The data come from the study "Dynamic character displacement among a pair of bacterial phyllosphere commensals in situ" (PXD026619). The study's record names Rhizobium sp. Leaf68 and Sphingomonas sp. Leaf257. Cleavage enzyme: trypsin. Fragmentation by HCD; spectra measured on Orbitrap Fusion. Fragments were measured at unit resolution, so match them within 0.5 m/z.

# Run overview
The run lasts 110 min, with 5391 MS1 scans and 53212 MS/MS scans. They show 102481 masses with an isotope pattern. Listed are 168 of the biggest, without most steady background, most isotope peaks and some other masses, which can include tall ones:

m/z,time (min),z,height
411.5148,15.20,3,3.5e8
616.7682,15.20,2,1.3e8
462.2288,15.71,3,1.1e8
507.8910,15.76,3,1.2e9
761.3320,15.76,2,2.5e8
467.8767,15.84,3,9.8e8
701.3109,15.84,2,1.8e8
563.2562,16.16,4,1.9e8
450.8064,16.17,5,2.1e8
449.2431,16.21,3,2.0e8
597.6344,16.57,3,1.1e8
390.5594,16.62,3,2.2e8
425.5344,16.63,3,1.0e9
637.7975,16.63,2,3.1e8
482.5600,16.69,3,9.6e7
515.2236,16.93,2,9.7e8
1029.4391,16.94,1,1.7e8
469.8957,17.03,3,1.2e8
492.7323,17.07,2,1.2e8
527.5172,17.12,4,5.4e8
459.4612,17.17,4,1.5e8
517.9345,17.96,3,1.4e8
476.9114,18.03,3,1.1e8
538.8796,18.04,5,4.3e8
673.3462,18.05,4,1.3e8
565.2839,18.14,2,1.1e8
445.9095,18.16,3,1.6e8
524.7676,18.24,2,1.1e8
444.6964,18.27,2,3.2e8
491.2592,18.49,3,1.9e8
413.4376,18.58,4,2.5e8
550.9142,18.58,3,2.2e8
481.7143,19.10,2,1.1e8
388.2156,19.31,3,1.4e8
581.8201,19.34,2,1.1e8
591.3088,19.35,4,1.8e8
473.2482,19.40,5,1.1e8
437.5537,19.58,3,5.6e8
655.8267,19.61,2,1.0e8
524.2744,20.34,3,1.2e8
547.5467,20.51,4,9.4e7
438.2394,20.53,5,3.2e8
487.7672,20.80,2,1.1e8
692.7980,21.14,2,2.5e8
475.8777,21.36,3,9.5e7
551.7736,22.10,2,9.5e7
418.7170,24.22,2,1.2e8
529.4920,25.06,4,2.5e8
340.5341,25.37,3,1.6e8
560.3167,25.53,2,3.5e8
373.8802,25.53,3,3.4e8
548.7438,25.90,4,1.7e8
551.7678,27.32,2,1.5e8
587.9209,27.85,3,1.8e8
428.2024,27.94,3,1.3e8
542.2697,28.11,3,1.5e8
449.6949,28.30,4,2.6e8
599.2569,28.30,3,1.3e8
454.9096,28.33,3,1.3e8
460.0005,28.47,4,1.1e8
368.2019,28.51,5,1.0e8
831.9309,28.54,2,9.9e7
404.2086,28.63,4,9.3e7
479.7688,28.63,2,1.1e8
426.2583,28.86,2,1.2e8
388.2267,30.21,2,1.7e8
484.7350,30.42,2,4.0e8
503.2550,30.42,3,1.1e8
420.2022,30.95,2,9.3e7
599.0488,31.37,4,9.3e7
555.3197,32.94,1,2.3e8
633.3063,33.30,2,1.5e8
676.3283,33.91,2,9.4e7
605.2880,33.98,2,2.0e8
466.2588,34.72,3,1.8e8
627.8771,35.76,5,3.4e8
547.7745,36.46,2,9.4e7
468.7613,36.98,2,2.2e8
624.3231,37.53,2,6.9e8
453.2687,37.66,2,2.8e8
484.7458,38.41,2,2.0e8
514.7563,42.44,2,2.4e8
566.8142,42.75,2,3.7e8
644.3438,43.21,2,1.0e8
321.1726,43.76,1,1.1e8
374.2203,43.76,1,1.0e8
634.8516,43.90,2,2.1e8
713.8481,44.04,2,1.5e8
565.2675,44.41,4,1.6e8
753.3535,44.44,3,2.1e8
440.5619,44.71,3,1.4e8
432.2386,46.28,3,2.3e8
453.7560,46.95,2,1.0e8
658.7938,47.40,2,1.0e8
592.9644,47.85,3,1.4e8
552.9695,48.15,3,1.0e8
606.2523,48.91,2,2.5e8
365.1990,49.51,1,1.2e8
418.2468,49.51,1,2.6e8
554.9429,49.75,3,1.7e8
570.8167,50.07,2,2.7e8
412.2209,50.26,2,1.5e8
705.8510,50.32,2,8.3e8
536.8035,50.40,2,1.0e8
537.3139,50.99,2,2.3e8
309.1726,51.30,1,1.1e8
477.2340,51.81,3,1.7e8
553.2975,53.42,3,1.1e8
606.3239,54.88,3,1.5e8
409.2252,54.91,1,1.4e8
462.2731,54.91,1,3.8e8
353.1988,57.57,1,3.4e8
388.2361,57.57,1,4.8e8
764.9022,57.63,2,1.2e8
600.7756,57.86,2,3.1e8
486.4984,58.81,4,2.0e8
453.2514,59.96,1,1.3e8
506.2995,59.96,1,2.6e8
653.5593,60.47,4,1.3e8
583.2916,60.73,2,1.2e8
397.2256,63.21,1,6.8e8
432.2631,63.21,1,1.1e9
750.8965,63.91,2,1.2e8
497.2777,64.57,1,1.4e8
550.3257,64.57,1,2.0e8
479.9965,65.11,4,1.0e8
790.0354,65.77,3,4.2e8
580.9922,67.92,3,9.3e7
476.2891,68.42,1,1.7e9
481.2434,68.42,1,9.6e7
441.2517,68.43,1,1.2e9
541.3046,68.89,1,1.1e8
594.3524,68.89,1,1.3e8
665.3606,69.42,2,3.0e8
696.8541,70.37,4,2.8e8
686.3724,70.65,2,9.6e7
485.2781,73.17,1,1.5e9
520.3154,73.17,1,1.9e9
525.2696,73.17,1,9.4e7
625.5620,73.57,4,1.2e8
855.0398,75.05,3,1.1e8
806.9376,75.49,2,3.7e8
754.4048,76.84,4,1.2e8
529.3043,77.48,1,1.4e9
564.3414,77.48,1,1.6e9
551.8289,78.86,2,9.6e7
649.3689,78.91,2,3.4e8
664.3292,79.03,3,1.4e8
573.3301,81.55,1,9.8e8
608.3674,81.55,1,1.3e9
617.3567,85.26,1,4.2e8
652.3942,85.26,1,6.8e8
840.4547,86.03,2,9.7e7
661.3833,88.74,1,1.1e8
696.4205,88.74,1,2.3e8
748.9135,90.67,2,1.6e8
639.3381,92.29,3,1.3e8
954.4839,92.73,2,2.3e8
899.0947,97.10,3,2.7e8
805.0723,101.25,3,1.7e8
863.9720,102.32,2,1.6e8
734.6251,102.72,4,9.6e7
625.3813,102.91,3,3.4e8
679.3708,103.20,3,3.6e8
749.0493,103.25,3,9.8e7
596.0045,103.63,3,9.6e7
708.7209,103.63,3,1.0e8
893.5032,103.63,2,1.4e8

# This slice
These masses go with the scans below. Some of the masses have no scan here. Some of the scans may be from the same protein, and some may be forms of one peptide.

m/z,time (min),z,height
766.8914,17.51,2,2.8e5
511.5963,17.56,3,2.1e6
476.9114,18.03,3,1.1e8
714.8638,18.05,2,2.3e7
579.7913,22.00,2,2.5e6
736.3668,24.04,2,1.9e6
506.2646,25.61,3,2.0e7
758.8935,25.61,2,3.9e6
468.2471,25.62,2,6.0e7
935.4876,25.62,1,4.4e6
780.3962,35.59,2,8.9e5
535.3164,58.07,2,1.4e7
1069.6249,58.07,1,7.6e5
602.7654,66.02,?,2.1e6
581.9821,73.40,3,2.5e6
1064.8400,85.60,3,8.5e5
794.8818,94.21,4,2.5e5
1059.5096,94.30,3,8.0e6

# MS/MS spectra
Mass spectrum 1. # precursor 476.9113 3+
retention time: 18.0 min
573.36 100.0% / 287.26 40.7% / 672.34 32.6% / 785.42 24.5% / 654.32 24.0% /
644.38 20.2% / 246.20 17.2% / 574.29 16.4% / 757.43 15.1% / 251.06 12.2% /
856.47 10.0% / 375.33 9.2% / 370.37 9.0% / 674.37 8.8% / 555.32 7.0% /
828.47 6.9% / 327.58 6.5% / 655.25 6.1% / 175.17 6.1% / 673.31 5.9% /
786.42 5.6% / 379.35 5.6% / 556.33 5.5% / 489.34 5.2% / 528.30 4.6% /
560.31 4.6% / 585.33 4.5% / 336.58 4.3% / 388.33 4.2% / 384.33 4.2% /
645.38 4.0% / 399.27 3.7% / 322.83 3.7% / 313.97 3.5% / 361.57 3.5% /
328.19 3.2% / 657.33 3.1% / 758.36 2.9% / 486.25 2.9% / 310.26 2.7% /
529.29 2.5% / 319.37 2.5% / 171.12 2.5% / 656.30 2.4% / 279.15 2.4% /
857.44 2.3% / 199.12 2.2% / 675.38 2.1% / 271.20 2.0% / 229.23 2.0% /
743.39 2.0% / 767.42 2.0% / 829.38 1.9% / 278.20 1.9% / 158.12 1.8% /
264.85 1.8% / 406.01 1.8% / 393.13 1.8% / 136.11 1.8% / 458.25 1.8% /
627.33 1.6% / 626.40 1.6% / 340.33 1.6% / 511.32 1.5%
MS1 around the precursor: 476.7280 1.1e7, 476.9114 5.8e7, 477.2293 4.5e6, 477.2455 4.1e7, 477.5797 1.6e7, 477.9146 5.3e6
Best candidate: NRQEGSLAPTEAR
Reliability: high
Annotation: y5 (573.36); y5 2+ (287.26); b6 (672.34); b7 (785.42); b6-H2O (654.32); y6 (644.38); y2 (246.20); y5 M+1 (574.29); y7 (757.43); b8 (856.47); y3 (375.33); y7-H2O 2+ (370.37); y5-H2O (555.32); b6-H2O M+1 (655.25); y1 (175.17); b6 M+1 (673.31); b7 M+1 (786.42); y7 2+ (379.35); b4 (528.30); b5 (585.33); y6 M+1 (645.38); b3 (399.27); y6 2+ (322.83); y7 M+1 (758.36); b8 M+1 (857.44); b2 (271.20)

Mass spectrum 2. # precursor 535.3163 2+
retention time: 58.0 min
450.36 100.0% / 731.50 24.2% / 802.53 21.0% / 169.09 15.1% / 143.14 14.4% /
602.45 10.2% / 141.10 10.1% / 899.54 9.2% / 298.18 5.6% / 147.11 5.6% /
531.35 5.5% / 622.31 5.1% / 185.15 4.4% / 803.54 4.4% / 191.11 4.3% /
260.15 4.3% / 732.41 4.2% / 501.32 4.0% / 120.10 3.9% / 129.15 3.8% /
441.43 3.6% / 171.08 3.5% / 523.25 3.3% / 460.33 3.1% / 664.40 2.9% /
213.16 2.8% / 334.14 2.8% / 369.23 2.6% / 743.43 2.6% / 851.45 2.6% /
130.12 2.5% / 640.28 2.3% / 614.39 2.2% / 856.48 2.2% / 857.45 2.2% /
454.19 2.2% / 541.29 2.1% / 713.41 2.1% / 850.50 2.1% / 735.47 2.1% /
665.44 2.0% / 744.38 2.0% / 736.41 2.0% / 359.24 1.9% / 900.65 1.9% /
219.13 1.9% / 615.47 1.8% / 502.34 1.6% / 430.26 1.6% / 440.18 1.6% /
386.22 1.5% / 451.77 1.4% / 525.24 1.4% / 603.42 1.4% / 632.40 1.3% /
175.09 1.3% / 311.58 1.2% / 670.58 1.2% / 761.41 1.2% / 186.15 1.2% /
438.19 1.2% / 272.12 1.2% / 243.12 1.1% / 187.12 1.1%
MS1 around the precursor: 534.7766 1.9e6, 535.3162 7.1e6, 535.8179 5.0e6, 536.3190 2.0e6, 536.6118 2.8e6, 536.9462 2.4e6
Best candidate: GLPAEAATVLK
Reliability: high
Annotation: y9 2+ (450.36); y7 (731.50); y8 (802.53); a2 (143.14); y6 (602.45); y9 (899.54); y1 (147.11); y5 (531.35); y8 M+1 (803.54); y2 (260.15); y7 M+1 (732.41); y1-H2O (129.15); b2 (171.08); y4 (460.33); y7-H2O (713.41); y3 (359.24); y9 M+1 (900.65); y6 M+1 (603.42)

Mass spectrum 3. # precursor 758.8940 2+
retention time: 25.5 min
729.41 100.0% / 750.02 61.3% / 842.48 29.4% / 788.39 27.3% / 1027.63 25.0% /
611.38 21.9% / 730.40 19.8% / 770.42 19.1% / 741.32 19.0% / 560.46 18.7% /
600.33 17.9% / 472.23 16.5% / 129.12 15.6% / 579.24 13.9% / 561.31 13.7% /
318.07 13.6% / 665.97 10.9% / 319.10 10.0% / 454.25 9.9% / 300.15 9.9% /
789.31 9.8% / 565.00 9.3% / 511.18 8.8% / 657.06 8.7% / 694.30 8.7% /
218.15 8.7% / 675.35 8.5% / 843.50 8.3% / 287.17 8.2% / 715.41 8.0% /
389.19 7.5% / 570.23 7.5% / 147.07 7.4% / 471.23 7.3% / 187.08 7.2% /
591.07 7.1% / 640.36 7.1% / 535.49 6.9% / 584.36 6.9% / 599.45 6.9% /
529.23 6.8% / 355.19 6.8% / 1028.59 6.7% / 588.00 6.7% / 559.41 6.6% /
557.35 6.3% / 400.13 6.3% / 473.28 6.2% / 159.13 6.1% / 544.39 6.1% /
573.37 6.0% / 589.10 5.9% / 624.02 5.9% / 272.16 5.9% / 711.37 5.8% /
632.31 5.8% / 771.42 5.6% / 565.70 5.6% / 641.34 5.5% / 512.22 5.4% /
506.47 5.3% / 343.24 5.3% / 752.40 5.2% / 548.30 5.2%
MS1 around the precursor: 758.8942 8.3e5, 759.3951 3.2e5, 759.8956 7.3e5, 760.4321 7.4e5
Best candidate: EGMATGKIPAGNATAK
Reliability: high
Annotation: y8 (729.41); parent-H2O 2+ (750.02); y9 (842.48); b8 (788.39); y11 (1027.63); y8 M+1 (730.40); b8-H2O (770.42); b5-H2O (472.23); y1-H2O (129.12); y6 (561.31); b3 (318.07); y14 2+ (665.97); b3-H2O (300.15); b8 M+1 (789.31); y12 2+ (565.00); y14-H2O 2+ (657.06); y15 2+ (694.30); y2 (218.15); b7 (675.35); y9 M+1 (843.50); b4 (389.19); y1 (147.07); b2 (187.08); b6-H2O (529.23); y11 M+1 (1028.59); b5-H2O M+1 (473.28); a2 (159.13); y8-H2O (711.37); y7 (632.31)

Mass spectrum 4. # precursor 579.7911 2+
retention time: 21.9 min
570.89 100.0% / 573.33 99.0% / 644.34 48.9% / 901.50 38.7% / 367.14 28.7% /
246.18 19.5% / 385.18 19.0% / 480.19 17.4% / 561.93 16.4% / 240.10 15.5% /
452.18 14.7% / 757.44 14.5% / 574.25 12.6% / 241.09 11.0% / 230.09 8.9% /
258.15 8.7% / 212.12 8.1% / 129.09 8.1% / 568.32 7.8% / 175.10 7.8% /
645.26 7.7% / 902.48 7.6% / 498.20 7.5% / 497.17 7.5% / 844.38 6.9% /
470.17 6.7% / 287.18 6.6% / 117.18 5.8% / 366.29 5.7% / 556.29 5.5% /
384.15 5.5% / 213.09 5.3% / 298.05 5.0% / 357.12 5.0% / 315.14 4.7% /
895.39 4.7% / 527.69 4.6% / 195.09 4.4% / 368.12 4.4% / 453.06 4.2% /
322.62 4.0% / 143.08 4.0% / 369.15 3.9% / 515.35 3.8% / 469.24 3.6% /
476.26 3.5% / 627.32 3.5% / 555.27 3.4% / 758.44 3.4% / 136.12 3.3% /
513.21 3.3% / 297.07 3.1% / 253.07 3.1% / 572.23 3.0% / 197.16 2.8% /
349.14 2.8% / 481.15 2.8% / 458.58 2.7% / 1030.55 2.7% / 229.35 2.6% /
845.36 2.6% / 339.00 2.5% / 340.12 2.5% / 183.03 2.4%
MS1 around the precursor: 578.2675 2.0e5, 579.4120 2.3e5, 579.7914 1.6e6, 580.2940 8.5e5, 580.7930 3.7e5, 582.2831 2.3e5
Compared with scan 1, the neutral mass is about 270.14 Da lighter. The peaks in common include that scan's y1, y2, y5, y6 and y7. Shifted by that mass: that scan's b4 to 258.15 (b2 here), b5 to 315.14 (b3 here), b7 to 515.35 (b5 here).
Best candidate: QEGSLAPTEAR
Reliability: high
Annotation: parent-H2O 2+ (570.89); y5 (573.33); y6 (644.34); y9 (901.50); y2 (246.18); b4-NH3 (385.18); b2-H2O (240.10); y7 (757.44); y5 M+1 (574.25); a2 (230.09); b2 (258.15); b6-H2O (568.32); y1 (175.10); y6 M+1 (645.26); y9 M+1 (902.48); b5-NH3 (498.20); b5-H2O (497.17); y8 (844.38); y5-NH3 (556.29); b4-H2O (384.15); b3-NH3 (298.05); y3-H2O (357.12); b3 (315.14); b9-H2O (895.39); b5 (515.35); y4 (476.26); y6-NH3 (627.32); y5-H2O (555.27); y7 M+1 (758.44); b3-H2O (297.07); y10 (1030.55); y8 M+1 (845.36)

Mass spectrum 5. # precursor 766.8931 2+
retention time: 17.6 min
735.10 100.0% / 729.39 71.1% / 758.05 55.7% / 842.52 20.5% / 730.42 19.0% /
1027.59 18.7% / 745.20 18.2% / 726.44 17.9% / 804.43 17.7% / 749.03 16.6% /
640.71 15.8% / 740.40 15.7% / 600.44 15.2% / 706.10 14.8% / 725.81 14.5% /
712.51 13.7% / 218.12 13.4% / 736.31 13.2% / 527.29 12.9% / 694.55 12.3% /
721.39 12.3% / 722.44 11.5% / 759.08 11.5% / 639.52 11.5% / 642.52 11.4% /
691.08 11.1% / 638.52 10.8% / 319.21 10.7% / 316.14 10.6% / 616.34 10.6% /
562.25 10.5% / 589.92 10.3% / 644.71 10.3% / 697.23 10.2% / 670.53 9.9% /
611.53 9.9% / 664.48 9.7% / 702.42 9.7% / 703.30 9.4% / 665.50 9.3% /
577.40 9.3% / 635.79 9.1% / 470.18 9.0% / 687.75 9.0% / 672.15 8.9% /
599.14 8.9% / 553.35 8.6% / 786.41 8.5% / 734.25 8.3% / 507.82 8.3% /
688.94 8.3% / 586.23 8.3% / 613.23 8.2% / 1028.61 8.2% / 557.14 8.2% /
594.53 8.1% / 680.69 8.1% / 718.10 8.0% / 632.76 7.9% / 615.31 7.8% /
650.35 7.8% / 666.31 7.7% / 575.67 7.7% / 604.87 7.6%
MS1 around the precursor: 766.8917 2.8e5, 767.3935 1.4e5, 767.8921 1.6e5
Compared with scan 3, this peptide measures about 16.00 Da heavier. The peaks in common include that scan's y2, y8, y9 and y11. Moved by the same mass, divided by the ion's charge: scan 3's b8 to 804.43, y15 2+ to 702.42.
Best candidate: EGM[Oxidation]ATGKIPAGNATAK
Reliability: high
Annotation: y8 (729.39); parent-H2O 2+ (758.05); y9 (842.52); y8 M+1 (730.42); y11 (1027.59); b8 (804.43); y13 2+ (600.44); y2 (218.12); y3 (319.21); b3-H2O (316.14); y15 2+ (702.42); b8-H2O (786.41); y11 M+1 (1028.61); y7-NH3 (615.31)

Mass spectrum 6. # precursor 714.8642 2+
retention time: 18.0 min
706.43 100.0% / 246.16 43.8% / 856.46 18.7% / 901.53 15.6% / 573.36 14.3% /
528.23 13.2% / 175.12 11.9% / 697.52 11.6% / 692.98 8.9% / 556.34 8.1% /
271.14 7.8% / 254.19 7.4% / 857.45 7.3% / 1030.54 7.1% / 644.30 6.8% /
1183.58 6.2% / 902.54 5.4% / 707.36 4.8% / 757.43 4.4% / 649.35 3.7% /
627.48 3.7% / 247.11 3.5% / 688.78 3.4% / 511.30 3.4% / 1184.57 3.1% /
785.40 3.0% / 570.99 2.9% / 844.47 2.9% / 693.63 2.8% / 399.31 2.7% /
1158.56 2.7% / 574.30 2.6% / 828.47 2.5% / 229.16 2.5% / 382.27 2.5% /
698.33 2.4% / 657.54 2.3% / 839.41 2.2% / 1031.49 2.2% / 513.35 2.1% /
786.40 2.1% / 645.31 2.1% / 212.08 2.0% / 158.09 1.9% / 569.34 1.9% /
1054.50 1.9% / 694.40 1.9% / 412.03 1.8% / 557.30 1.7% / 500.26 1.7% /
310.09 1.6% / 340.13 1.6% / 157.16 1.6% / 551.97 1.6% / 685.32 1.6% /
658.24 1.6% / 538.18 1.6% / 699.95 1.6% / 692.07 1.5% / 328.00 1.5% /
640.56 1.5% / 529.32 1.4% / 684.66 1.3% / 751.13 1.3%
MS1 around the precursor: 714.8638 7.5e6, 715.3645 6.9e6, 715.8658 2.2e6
The same neutral mass as scan 1, at another charge and at about the same time. Shared peaks include scan 1's b2, b3, b4, b7, b8, y1, y2 and y5.
Best candidate: NRQEGSLAPTEAR
Reliability: high
Annotation: y2 (246.16); b8 (856.46); y9 (901.53); y5 (573.36); b4 (528.23); y1 (175.12); y5-NH3 (556.34); b2 (271.14); b2-NH3 (254.19); b8 M+1 (857.45); y10 (1030.54); b11 (1183.58); y9 M+1 (902.54); b4-NH3 (511.30); b11 M+1 (1184.57); b7 (785.40); y8 (844.47); b3 (399.31); y11 (1158.56); y5 M+1 (574.30); a8 (828.47); y2-NH3 (229.16); b3-NH3 (382.27); b8-NH3 (839.41); y10 M+1 (1031.49); b10 (1054.50); b4 M+1 (529.32)

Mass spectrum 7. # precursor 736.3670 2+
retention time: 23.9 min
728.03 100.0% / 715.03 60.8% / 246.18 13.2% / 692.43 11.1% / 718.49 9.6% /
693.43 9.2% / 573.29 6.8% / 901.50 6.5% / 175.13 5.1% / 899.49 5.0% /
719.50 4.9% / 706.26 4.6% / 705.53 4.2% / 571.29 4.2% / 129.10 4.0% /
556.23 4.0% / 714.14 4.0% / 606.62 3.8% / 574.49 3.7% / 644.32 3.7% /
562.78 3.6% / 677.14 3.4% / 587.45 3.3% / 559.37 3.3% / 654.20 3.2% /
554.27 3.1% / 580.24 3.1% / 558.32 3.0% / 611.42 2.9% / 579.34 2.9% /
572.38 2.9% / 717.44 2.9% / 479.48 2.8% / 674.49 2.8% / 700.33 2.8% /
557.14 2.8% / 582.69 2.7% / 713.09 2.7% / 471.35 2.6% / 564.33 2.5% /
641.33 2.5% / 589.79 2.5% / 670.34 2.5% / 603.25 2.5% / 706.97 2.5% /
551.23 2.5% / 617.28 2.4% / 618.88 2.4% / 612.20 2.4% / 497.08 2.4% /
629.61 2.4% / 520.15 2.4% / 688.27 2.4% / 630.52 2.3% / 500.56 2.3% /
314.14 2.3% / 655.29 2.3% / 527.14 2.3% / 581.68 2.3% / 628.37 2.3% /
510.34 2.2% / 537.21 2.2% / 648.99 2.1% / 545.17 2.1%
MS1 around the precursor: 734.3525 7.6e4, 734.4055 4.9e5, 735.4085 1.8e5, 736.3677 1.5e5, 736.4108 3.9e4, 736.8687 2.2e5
Relative to scan 6, this peptide measures about 43.01 Da heavier. The peaks in common include scan 6's y1, y2, y5 and y9. Shifted by that mass: scan 6's b2 to 314.14, b4 to 571.29, b8 to 899.49.
Best candidate: [Carbamyl]-NRQEGSLAPTEAR
Reliability: fairly high
Annotation: y2 (246.18); y5 (573.29); y9 (901.50); y1 (175.13); b8 (899.49); b4 (571.29); y6 (644.32); b4-NH3 (554.27); b2 (314.14); b5 (628.37)

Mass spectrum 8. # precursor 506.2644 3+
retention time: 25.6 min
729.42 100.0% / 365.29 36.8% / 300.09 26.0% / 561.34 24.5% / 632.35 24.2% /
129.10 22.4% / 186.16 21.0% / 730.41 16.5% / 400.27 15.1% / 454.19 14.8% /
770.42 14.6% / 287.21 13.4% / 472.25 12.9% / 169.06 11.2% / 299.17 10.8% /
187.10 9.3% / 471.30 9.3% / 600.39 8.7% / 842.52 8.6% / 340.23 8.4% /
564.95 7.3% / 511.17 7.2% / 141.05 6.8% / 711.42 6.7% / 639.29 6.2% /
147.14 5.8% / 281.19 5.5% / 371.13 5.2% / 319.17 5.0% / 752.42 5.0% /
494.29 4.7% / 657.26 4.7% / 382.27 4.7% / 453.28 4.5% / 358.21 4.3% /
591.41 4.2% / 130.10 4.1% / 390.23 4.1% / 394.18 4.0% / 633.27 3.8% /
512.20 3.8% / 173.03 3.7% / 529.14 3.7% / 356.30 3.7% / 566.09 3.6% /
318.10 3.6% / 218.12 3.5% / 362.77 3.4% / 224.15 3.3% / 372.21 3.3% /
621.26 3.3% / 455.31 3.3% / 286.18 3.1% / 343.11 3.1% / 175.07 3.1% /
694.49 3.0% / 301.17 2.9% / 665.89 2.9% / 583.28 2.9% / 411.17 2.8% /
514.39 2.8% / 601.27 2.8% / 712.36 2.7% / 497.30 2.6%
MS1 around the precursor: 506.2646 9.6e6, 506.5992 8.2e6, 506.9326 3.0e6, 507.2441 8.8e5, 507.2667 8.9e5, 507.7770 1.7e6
The same neutral mass as scan 3, in a different charge state and at about the same time. Shared peaks include scan 3's y1, y2, y6, y7, y8, y9, y14 2+ and y15 2+.
Best candidate: EGMATGKIPAGNATAK
Reliability: high
Annotation: y8 (729.42); y8 2+ (365.29); b3-H2O (300.09); y6 (561.34); y7 (632.35); y1-H2O (129.10); y8 M+1 (730.41); b8-H2O (770.42); b5-H2O (472.25); b2-H2O (169.06); y9 (842.52); y8-H2O (711.42); y1 (147.14); y3 (319.17); y4 (390.23); y7 M+1 (633.27); b3 (318.10); y2 (218.12); y15 2+ (694.49); y14 2+ (665.89); y11 2+ (514.39)

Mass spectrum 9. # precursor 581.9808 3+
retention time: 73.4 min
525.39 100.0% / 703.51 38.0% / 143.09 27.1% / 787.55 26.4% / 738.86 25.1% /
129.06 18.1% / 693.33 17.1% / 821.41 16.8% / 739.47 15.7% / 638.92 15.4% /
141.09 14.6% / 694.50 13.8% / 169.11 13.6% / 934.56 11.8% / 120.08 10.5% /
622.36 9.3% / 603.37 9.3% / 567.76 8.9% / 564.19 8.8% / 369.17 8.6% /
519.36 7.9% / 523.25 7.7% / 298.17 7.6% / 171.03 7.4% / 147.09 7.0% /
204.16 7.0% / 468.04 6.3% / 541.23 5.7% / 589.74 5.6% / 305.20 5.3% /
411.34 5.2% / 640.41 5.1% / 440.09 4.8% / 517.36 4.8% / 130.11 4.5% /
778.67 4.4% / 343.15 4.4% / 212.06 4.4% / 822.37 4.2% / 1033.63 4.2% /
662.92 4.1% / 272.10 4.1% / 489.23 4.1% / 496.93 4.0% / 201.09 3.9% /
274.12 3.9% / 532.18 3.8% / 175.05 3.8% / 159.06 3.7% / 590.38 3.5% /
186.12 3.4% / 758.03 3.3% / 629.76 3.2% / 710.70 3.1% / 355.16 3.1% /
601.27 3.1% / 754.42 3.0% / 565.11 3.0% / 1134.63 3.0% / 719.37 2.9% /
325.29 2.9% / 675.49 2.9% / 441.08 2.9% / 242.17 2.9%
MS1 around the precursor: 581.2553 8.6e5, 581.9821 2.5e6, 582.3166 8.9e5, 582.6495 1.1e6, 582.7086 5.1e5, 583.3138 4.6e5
Compared with scan 2, the neutral mass is about 674.30 Da heavier. Recurring here: scan 2's b2 and y1. Moved by the same mass, divided by the ion's charge: that scan's y2 to 934.56 (y9 here), y4 to 1134.63 (y11 here), y9 2+ to 787.55 (y16 2+ here).
Best candidate: GLPAEAATVLKEGMATGK
Reliability: high
Annotation: y16 3+ (525.39); y14 2+ (703.51); a2 (143.09); y16 2+ (787.55); y15 2+ (738.86); y1-H2O (129.06); y7 (693.33); y8 (821.41); y13 2+ (638.92); y9 (934.56); y12 2+ (603.37); y11 2+ (567.76); y6 (564.19); b2 (171.03); y1 (147.09); y2 (204.16); y3 (305.20); y8 2+ (411.34); y8 M+1 (822.37); y5-H2O (489.23); y2-H2O (186.12); y6 M+1 (565.11); y11 (1134.63)

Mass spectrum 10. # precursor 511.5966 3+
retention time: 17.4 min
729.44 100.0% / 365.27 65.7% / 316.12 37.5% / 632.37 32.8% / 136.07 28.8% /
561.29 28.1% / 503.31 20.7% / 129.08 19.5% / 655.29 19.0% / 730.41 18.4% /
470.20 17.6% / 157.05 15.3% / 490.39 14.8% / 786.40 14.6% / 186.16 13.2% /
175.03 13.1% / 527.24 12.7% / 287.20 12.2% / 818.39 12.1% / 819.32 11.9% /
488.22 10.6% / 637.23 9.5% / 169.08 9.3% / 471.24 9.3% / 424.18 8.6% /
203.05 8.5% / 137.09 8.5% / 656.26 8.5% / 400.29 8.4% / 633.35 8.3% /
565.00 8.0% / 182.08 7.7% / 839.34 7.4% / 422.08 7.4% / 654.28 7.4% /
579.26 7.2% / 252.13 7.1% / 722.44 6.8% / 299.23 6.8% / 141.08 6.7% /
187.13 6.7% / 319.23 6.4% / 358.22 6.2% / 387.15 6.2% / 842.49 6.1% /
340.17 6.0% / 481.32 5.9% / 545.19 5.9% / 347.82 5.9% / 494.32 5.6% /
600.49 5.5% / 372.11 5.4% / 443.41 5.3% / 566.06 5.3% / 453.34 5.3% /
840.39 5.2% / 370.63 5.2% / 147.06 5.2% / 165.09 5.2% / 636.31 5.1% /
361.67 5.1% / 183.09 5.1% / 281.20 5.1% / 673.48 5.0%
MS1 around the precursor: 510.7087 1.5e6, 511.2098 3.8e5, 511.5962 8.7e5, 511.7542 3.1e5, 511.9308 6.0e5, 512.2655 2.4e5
Same neutral mass as scan 5, at another charge and at about the same time. Recurring here: scan 5's y3, y8, y9 and y13 2+.
Best candidate: EGM[Oxidation]ATGKIPAGNATAK
Reliability: high
Annotation: y8 (729.44); y8 2+ (365.27); b3-H2O (316.12); y7 (632.37); y6 (561.29); y1-H2O (129.08); y8 M+1 (730.41); b8-H2O (786.40); b5-H2O (488.22); b2-H2O (169.08); y7 M+1 (633.35); y12 2+ (565.00); y3 (319.23); b4-H2O (387.15); y9 (842.49); b6-H2O (545.19); y13 2+ (600.49); y1 (147.06)

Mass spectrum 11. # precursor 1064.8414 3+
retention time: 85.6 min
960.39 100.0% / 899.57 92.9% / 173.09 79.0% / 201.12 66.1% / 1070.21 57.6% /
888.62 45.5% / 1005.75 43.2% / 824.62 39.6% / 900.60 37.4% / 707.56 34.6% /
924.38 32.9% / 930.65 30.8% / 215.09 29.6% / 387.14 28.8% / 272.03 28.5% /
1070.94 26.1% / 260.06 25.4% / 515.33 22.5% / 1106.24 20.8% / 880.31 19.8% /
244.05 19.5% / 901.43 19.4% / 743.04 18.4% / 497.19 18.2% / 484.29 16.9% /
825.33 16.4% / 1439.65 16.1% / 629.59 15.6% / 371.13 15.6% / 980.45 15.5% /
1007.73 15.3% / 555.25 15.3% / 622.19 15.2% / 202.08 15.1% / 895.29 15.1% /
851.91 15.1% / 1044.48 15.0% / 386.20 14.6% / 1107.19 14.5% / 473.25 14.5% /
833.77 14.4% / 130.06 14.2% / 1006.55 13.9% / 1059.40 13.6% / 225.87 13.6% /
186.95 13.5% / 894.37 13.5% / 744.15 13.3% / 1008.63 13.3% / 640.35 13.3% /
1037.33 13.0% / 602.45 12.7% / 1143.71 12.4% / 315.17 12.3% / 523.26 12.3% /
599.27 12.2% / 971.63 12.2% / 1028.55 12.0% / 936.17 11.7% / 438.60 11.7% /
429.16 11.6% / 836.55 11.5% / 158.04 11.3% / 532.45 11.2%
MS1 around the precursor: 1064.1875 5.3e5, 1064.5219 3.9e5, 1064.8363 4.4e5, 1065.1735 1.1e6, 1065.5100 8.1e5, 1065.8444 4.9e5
Relative to scan 2, the neutral mass is about 2122.88 Da heavier. The peaks in common include that scan's y2, y6 and y9.
Best candidate: SLADQNDYM[Oxidation]EYAQYATDKGLPAEAATVLK
Reliability: high
Annotation: y9 (899.57); a2 (173.09); b2 (201.12); y20 2+ (1070.21); y17 2+ (888.62); y19 2+ (1005.75); y16 2+ (824.62); y9 M+1 (900.60); y14 2+ (707.56); y18 2+ (924.38); b4 (387.14); b3 (272.03); y2 (260.06); b5 (515.33); a3 (244.05); y15 2+ (743.04); b5-H2O (497.19); y1-NH3 (130.06); b9-NH3 (1037.33); y6 (602.45); y21 2+ (1143.71); y25 3+ (936.17)

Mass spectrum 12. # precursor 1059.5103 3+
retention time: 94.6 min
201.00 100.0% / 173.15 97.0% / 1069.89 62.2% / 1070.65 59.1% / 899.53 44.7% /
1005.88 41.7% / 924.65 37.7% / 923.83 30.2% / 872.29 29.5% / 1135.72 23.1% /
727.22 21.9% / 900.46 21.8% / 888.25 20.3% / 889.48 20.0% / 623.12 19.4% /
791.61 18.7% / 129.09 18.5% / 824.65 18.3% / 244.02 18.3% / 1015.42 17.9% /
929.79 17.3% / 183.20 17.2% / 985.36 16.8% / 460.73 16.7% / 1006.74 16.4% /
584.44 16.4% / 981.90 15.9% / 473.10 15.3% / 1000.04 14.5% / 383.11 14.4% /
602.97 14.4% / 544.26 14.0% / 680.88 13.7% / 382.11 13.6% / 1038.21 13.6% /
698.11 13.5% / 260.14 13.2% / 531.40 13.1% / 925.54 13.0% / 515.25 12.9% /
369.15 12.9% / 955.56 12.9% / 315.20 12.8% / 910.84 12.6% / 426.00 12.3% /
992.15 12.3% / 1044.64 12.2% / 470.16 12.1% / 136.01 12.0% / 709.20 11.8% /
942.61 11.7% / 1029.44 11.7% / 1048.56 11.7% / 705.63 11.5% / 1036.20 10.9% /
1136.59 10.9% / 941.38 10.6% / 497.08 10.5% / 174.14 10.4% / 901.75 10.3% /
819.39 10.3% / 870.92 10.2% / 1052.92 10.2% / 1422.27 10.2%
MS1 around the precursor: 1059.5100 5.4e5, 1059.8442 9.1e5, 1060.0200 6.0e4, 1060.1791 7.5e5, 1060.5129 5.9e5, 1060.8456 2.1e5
Compared with scan 11, this peptide measures about 15.99 Da lighter. The peaks in common include scan 11's b2, b5, y2, y9, y16 2+ and y19 2+. Moved by the same mass, divided by the ion's charge: that scan's y21 2+ to 1135.72.
Best candidate: SLADQNDYMEYAQYATDKGLPAEAATVLK
Reliability: fairly high
Annotation: b2 (201.00); a2 (173.15); y11 (1069.89); y9 (899.53); y19 2+ (1005.88); y18 2+ or b16-H2O 2+ (923.83); y21 2+ (1135.72); y9 M+1 (900.46); y16 2+ (824.65); b2-H2O (183.20); y6-H2O or b10 2+ (584.44); y2 (260.14); y5 (531.40); b5 (515.25); Imm-Y (136.01)

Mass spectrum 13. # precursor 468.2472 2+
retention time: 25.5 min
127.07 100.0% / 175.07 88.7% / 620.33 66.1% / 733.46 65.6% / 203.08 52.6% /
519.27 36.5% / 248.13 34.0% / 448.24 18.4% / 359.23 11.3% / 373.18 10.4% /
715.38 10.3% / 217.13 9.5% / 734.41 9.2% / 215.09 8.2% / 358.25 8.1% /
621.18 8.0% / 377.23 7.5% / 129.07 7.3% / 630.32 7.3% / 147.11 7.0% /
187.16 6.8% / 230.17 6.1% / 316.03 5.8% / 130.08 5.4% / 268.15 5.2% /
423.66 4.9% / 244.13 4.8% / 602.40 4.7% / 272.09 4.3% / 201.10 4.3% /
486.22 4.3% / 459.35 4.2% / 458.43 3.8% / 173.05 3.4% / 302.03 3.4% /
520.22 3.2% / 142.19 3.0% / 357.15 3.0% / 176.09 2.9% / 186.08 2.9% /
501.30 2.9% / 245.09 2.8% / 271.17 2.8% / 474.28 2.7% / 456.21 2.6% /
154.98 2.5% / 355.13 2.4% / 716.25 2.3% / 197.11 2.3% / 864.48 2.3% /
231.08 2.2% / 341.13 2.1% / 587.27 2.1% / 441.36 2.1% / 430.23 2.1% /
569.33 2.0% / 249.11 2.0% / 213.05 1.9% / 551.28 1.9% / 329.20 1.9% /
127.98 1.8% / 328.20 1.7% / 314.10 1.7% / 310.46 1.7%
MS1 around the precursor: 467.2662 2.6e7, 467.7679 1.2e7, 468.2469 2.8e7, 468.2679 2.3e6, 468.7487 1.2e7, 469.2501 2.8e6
Best candidate: AMLTAAETK
Reliability: high
Annotation: a2 (175.07); y6 (620.33); y7 (733.46); b2 (203.08); y5 (519.27); y2 (248.13); y4 (448.24); y3-H2O (359.23); y7-H2O (715.38); y7 M+1 (734.41); y7-H2O 2+ (358.25); y6 M+1 (621.18); y3 (377.23); y1-H2O (129.07); y1 (147.11); y2-H2O (230.17); y6-H2O (602.40); y5 M+1 (520.22); y5-H2O (501.30); y7-H2O M+1 (716.25); y8 (864.48); y4-H2O (430.23)

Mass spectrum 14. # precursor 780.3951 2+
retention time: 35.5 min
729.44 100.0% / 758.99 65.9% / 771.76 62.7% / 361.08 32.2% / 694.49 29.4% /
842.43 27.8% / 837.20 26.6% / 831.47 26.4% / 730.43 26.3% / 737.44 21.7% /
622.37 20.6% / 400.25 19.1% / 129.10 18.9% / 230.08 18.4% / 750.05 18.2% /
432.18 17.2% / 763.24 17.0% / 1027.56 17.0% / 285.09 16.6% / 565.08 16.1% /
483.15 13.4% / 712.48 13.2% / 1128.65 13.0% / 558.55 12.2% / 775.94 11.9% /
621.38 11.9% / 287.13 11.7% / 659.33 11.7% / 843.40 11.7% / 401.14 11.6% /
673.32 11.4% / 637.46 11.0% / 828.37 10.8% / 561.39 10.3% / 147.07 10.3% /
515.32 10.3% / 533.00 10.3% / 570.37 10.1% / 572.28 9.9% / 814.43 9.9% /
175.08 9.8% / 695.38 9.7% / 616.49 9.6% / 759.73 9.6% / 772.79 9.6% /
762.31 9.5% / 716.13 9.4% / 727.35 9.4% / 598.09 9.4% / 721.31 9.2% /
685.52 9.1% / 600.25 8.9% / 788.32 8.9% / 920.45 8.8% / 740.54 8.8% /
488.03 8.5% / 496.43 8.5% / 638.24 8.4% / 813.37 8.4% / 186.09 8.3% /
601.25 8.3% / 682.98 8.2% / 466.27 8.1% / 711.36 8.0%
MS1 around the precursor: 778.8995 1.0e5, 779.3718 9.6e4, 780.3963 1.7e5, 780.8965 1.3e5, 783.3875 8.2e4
Against scan 3, the neutral mass is about 43.00 Da heavier. Recurring here: scan 3's y1, y6, y8, y9, y11, y12 2+ and y15 2+. Moved by the same mass: scan 3's b2 to 230.08, b3 to 361.08, b4 to 432.18, b8 to 831.47.
Best candidate: [Carbamyl]-EGMATGKIPAGNATAK
Reliability: fairly high
Annotation: y8 (729.44); parent-H2O 2+ (771.76); b3 (361.08); y15 2+ (694.49); y9 (842.43); b8 (831.47); y8 M+1 (730.43); y1-H2O (129.10); b2 (230.08); b4 (432.18); y11 (1027.56); y12 2+ (565.08); y12 (1128.65); y9 M+1 (843.40); y6 (561.39); y1 (147.07); b6-H2O (572.28); b8-NH3 (814.43); b8-H2O (813.37); y8-H2O (711.36)

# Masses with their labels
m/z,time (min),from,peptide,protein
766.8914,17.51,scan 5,EGM[Oxidation]ATGKIPAGNATAK,Tetratricopeptide repeat family protein (A0ABU5LQM0)
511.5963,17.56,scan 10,EGM[Oxidation]ATGKIPAGNATAK,Tetratricopeptide repeat family protein (A0ABU5LQM0)
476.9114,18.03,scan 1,NRQEGSLAPTEAR,Tetratricopeptide repeat family protein (A0ABU5LQM0)
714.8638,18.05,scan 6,NRQEGSLAPTEAR,Tetratricopeptide repeat family protein (A0ABU5LQM0)
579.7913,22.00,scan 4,QEGSLAPTEAR,Tetratricopeptide repeat family protein (A0ABU5LQM0)
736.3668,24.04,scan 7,[Carbamyl]-NRQEGSLAPTEAR,Tetratricopeptide repeat family protein (A0ABU5LQM0)
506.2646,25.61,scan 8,EGMATGKIPAGNATAK,Tetratricopeptide repeat family protein (A0ABU5LQM0)
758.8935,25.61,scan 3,EGMATGKIPAGNATAK,Tetratricopeptide repeat family protein (A0ABU5LQM0)
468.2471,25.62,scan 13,AMLTAAETK,Tetratricopeptide repeat family protein (A0ABU5LQM0)
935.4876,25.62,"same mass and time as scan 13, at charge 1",AMLTAAETK,Tetratricopeptide repeat family protein (A0ABU5LQM0)
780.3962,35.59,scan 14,[Carbamyl]-EGMATGKIPAGNATAK,Tetratricopeptide repeat family protein (A0ABU5LQM0)
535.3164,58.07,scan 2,GLPAEAATVLK,Tetratricopeptide repeat family protein (A0ABU5LQM0)
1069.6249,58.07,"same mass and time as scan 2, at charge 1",GLPAEAATVLK,Tetratricopeptide repeat family protein (A0ABU5LQM0)
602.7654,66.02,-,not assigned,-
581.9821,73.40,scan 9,GLPAEAATVLKEGMATGK,Tetratricopeptide repeat family protein (A0ABU5LQM0)
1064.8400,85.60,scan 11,SLADQNDYM[Oxidation]EYAQYATDKGLPAEAATVLK,Tetratricopeptide repeat family protein (A0ABU5LQM0)
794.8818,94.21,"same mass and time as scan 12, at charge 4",SLADQNDYMEYAQYATDKGLPAEAATVLK,Tetratricopeptide repeat family protein (A0ABU5LQM0)
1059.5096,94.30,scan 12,SLADQNDYMEYAQYATDKGLPAEAATVLK,Tetratricopeptide repeat family protein (A0ABU5LQM0)

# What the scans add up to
- Scans 1, 2, 3, 4, 5, 6, 7, 8, 9, 10, 11, 12, 13 and 14: 7 peptides of Tetratricopeptide repeat family protein (N4G62_09390, A0ABU5LQM0, Sphingomonas sanguinis). These scans cover residues 275-341 of its 429 residues.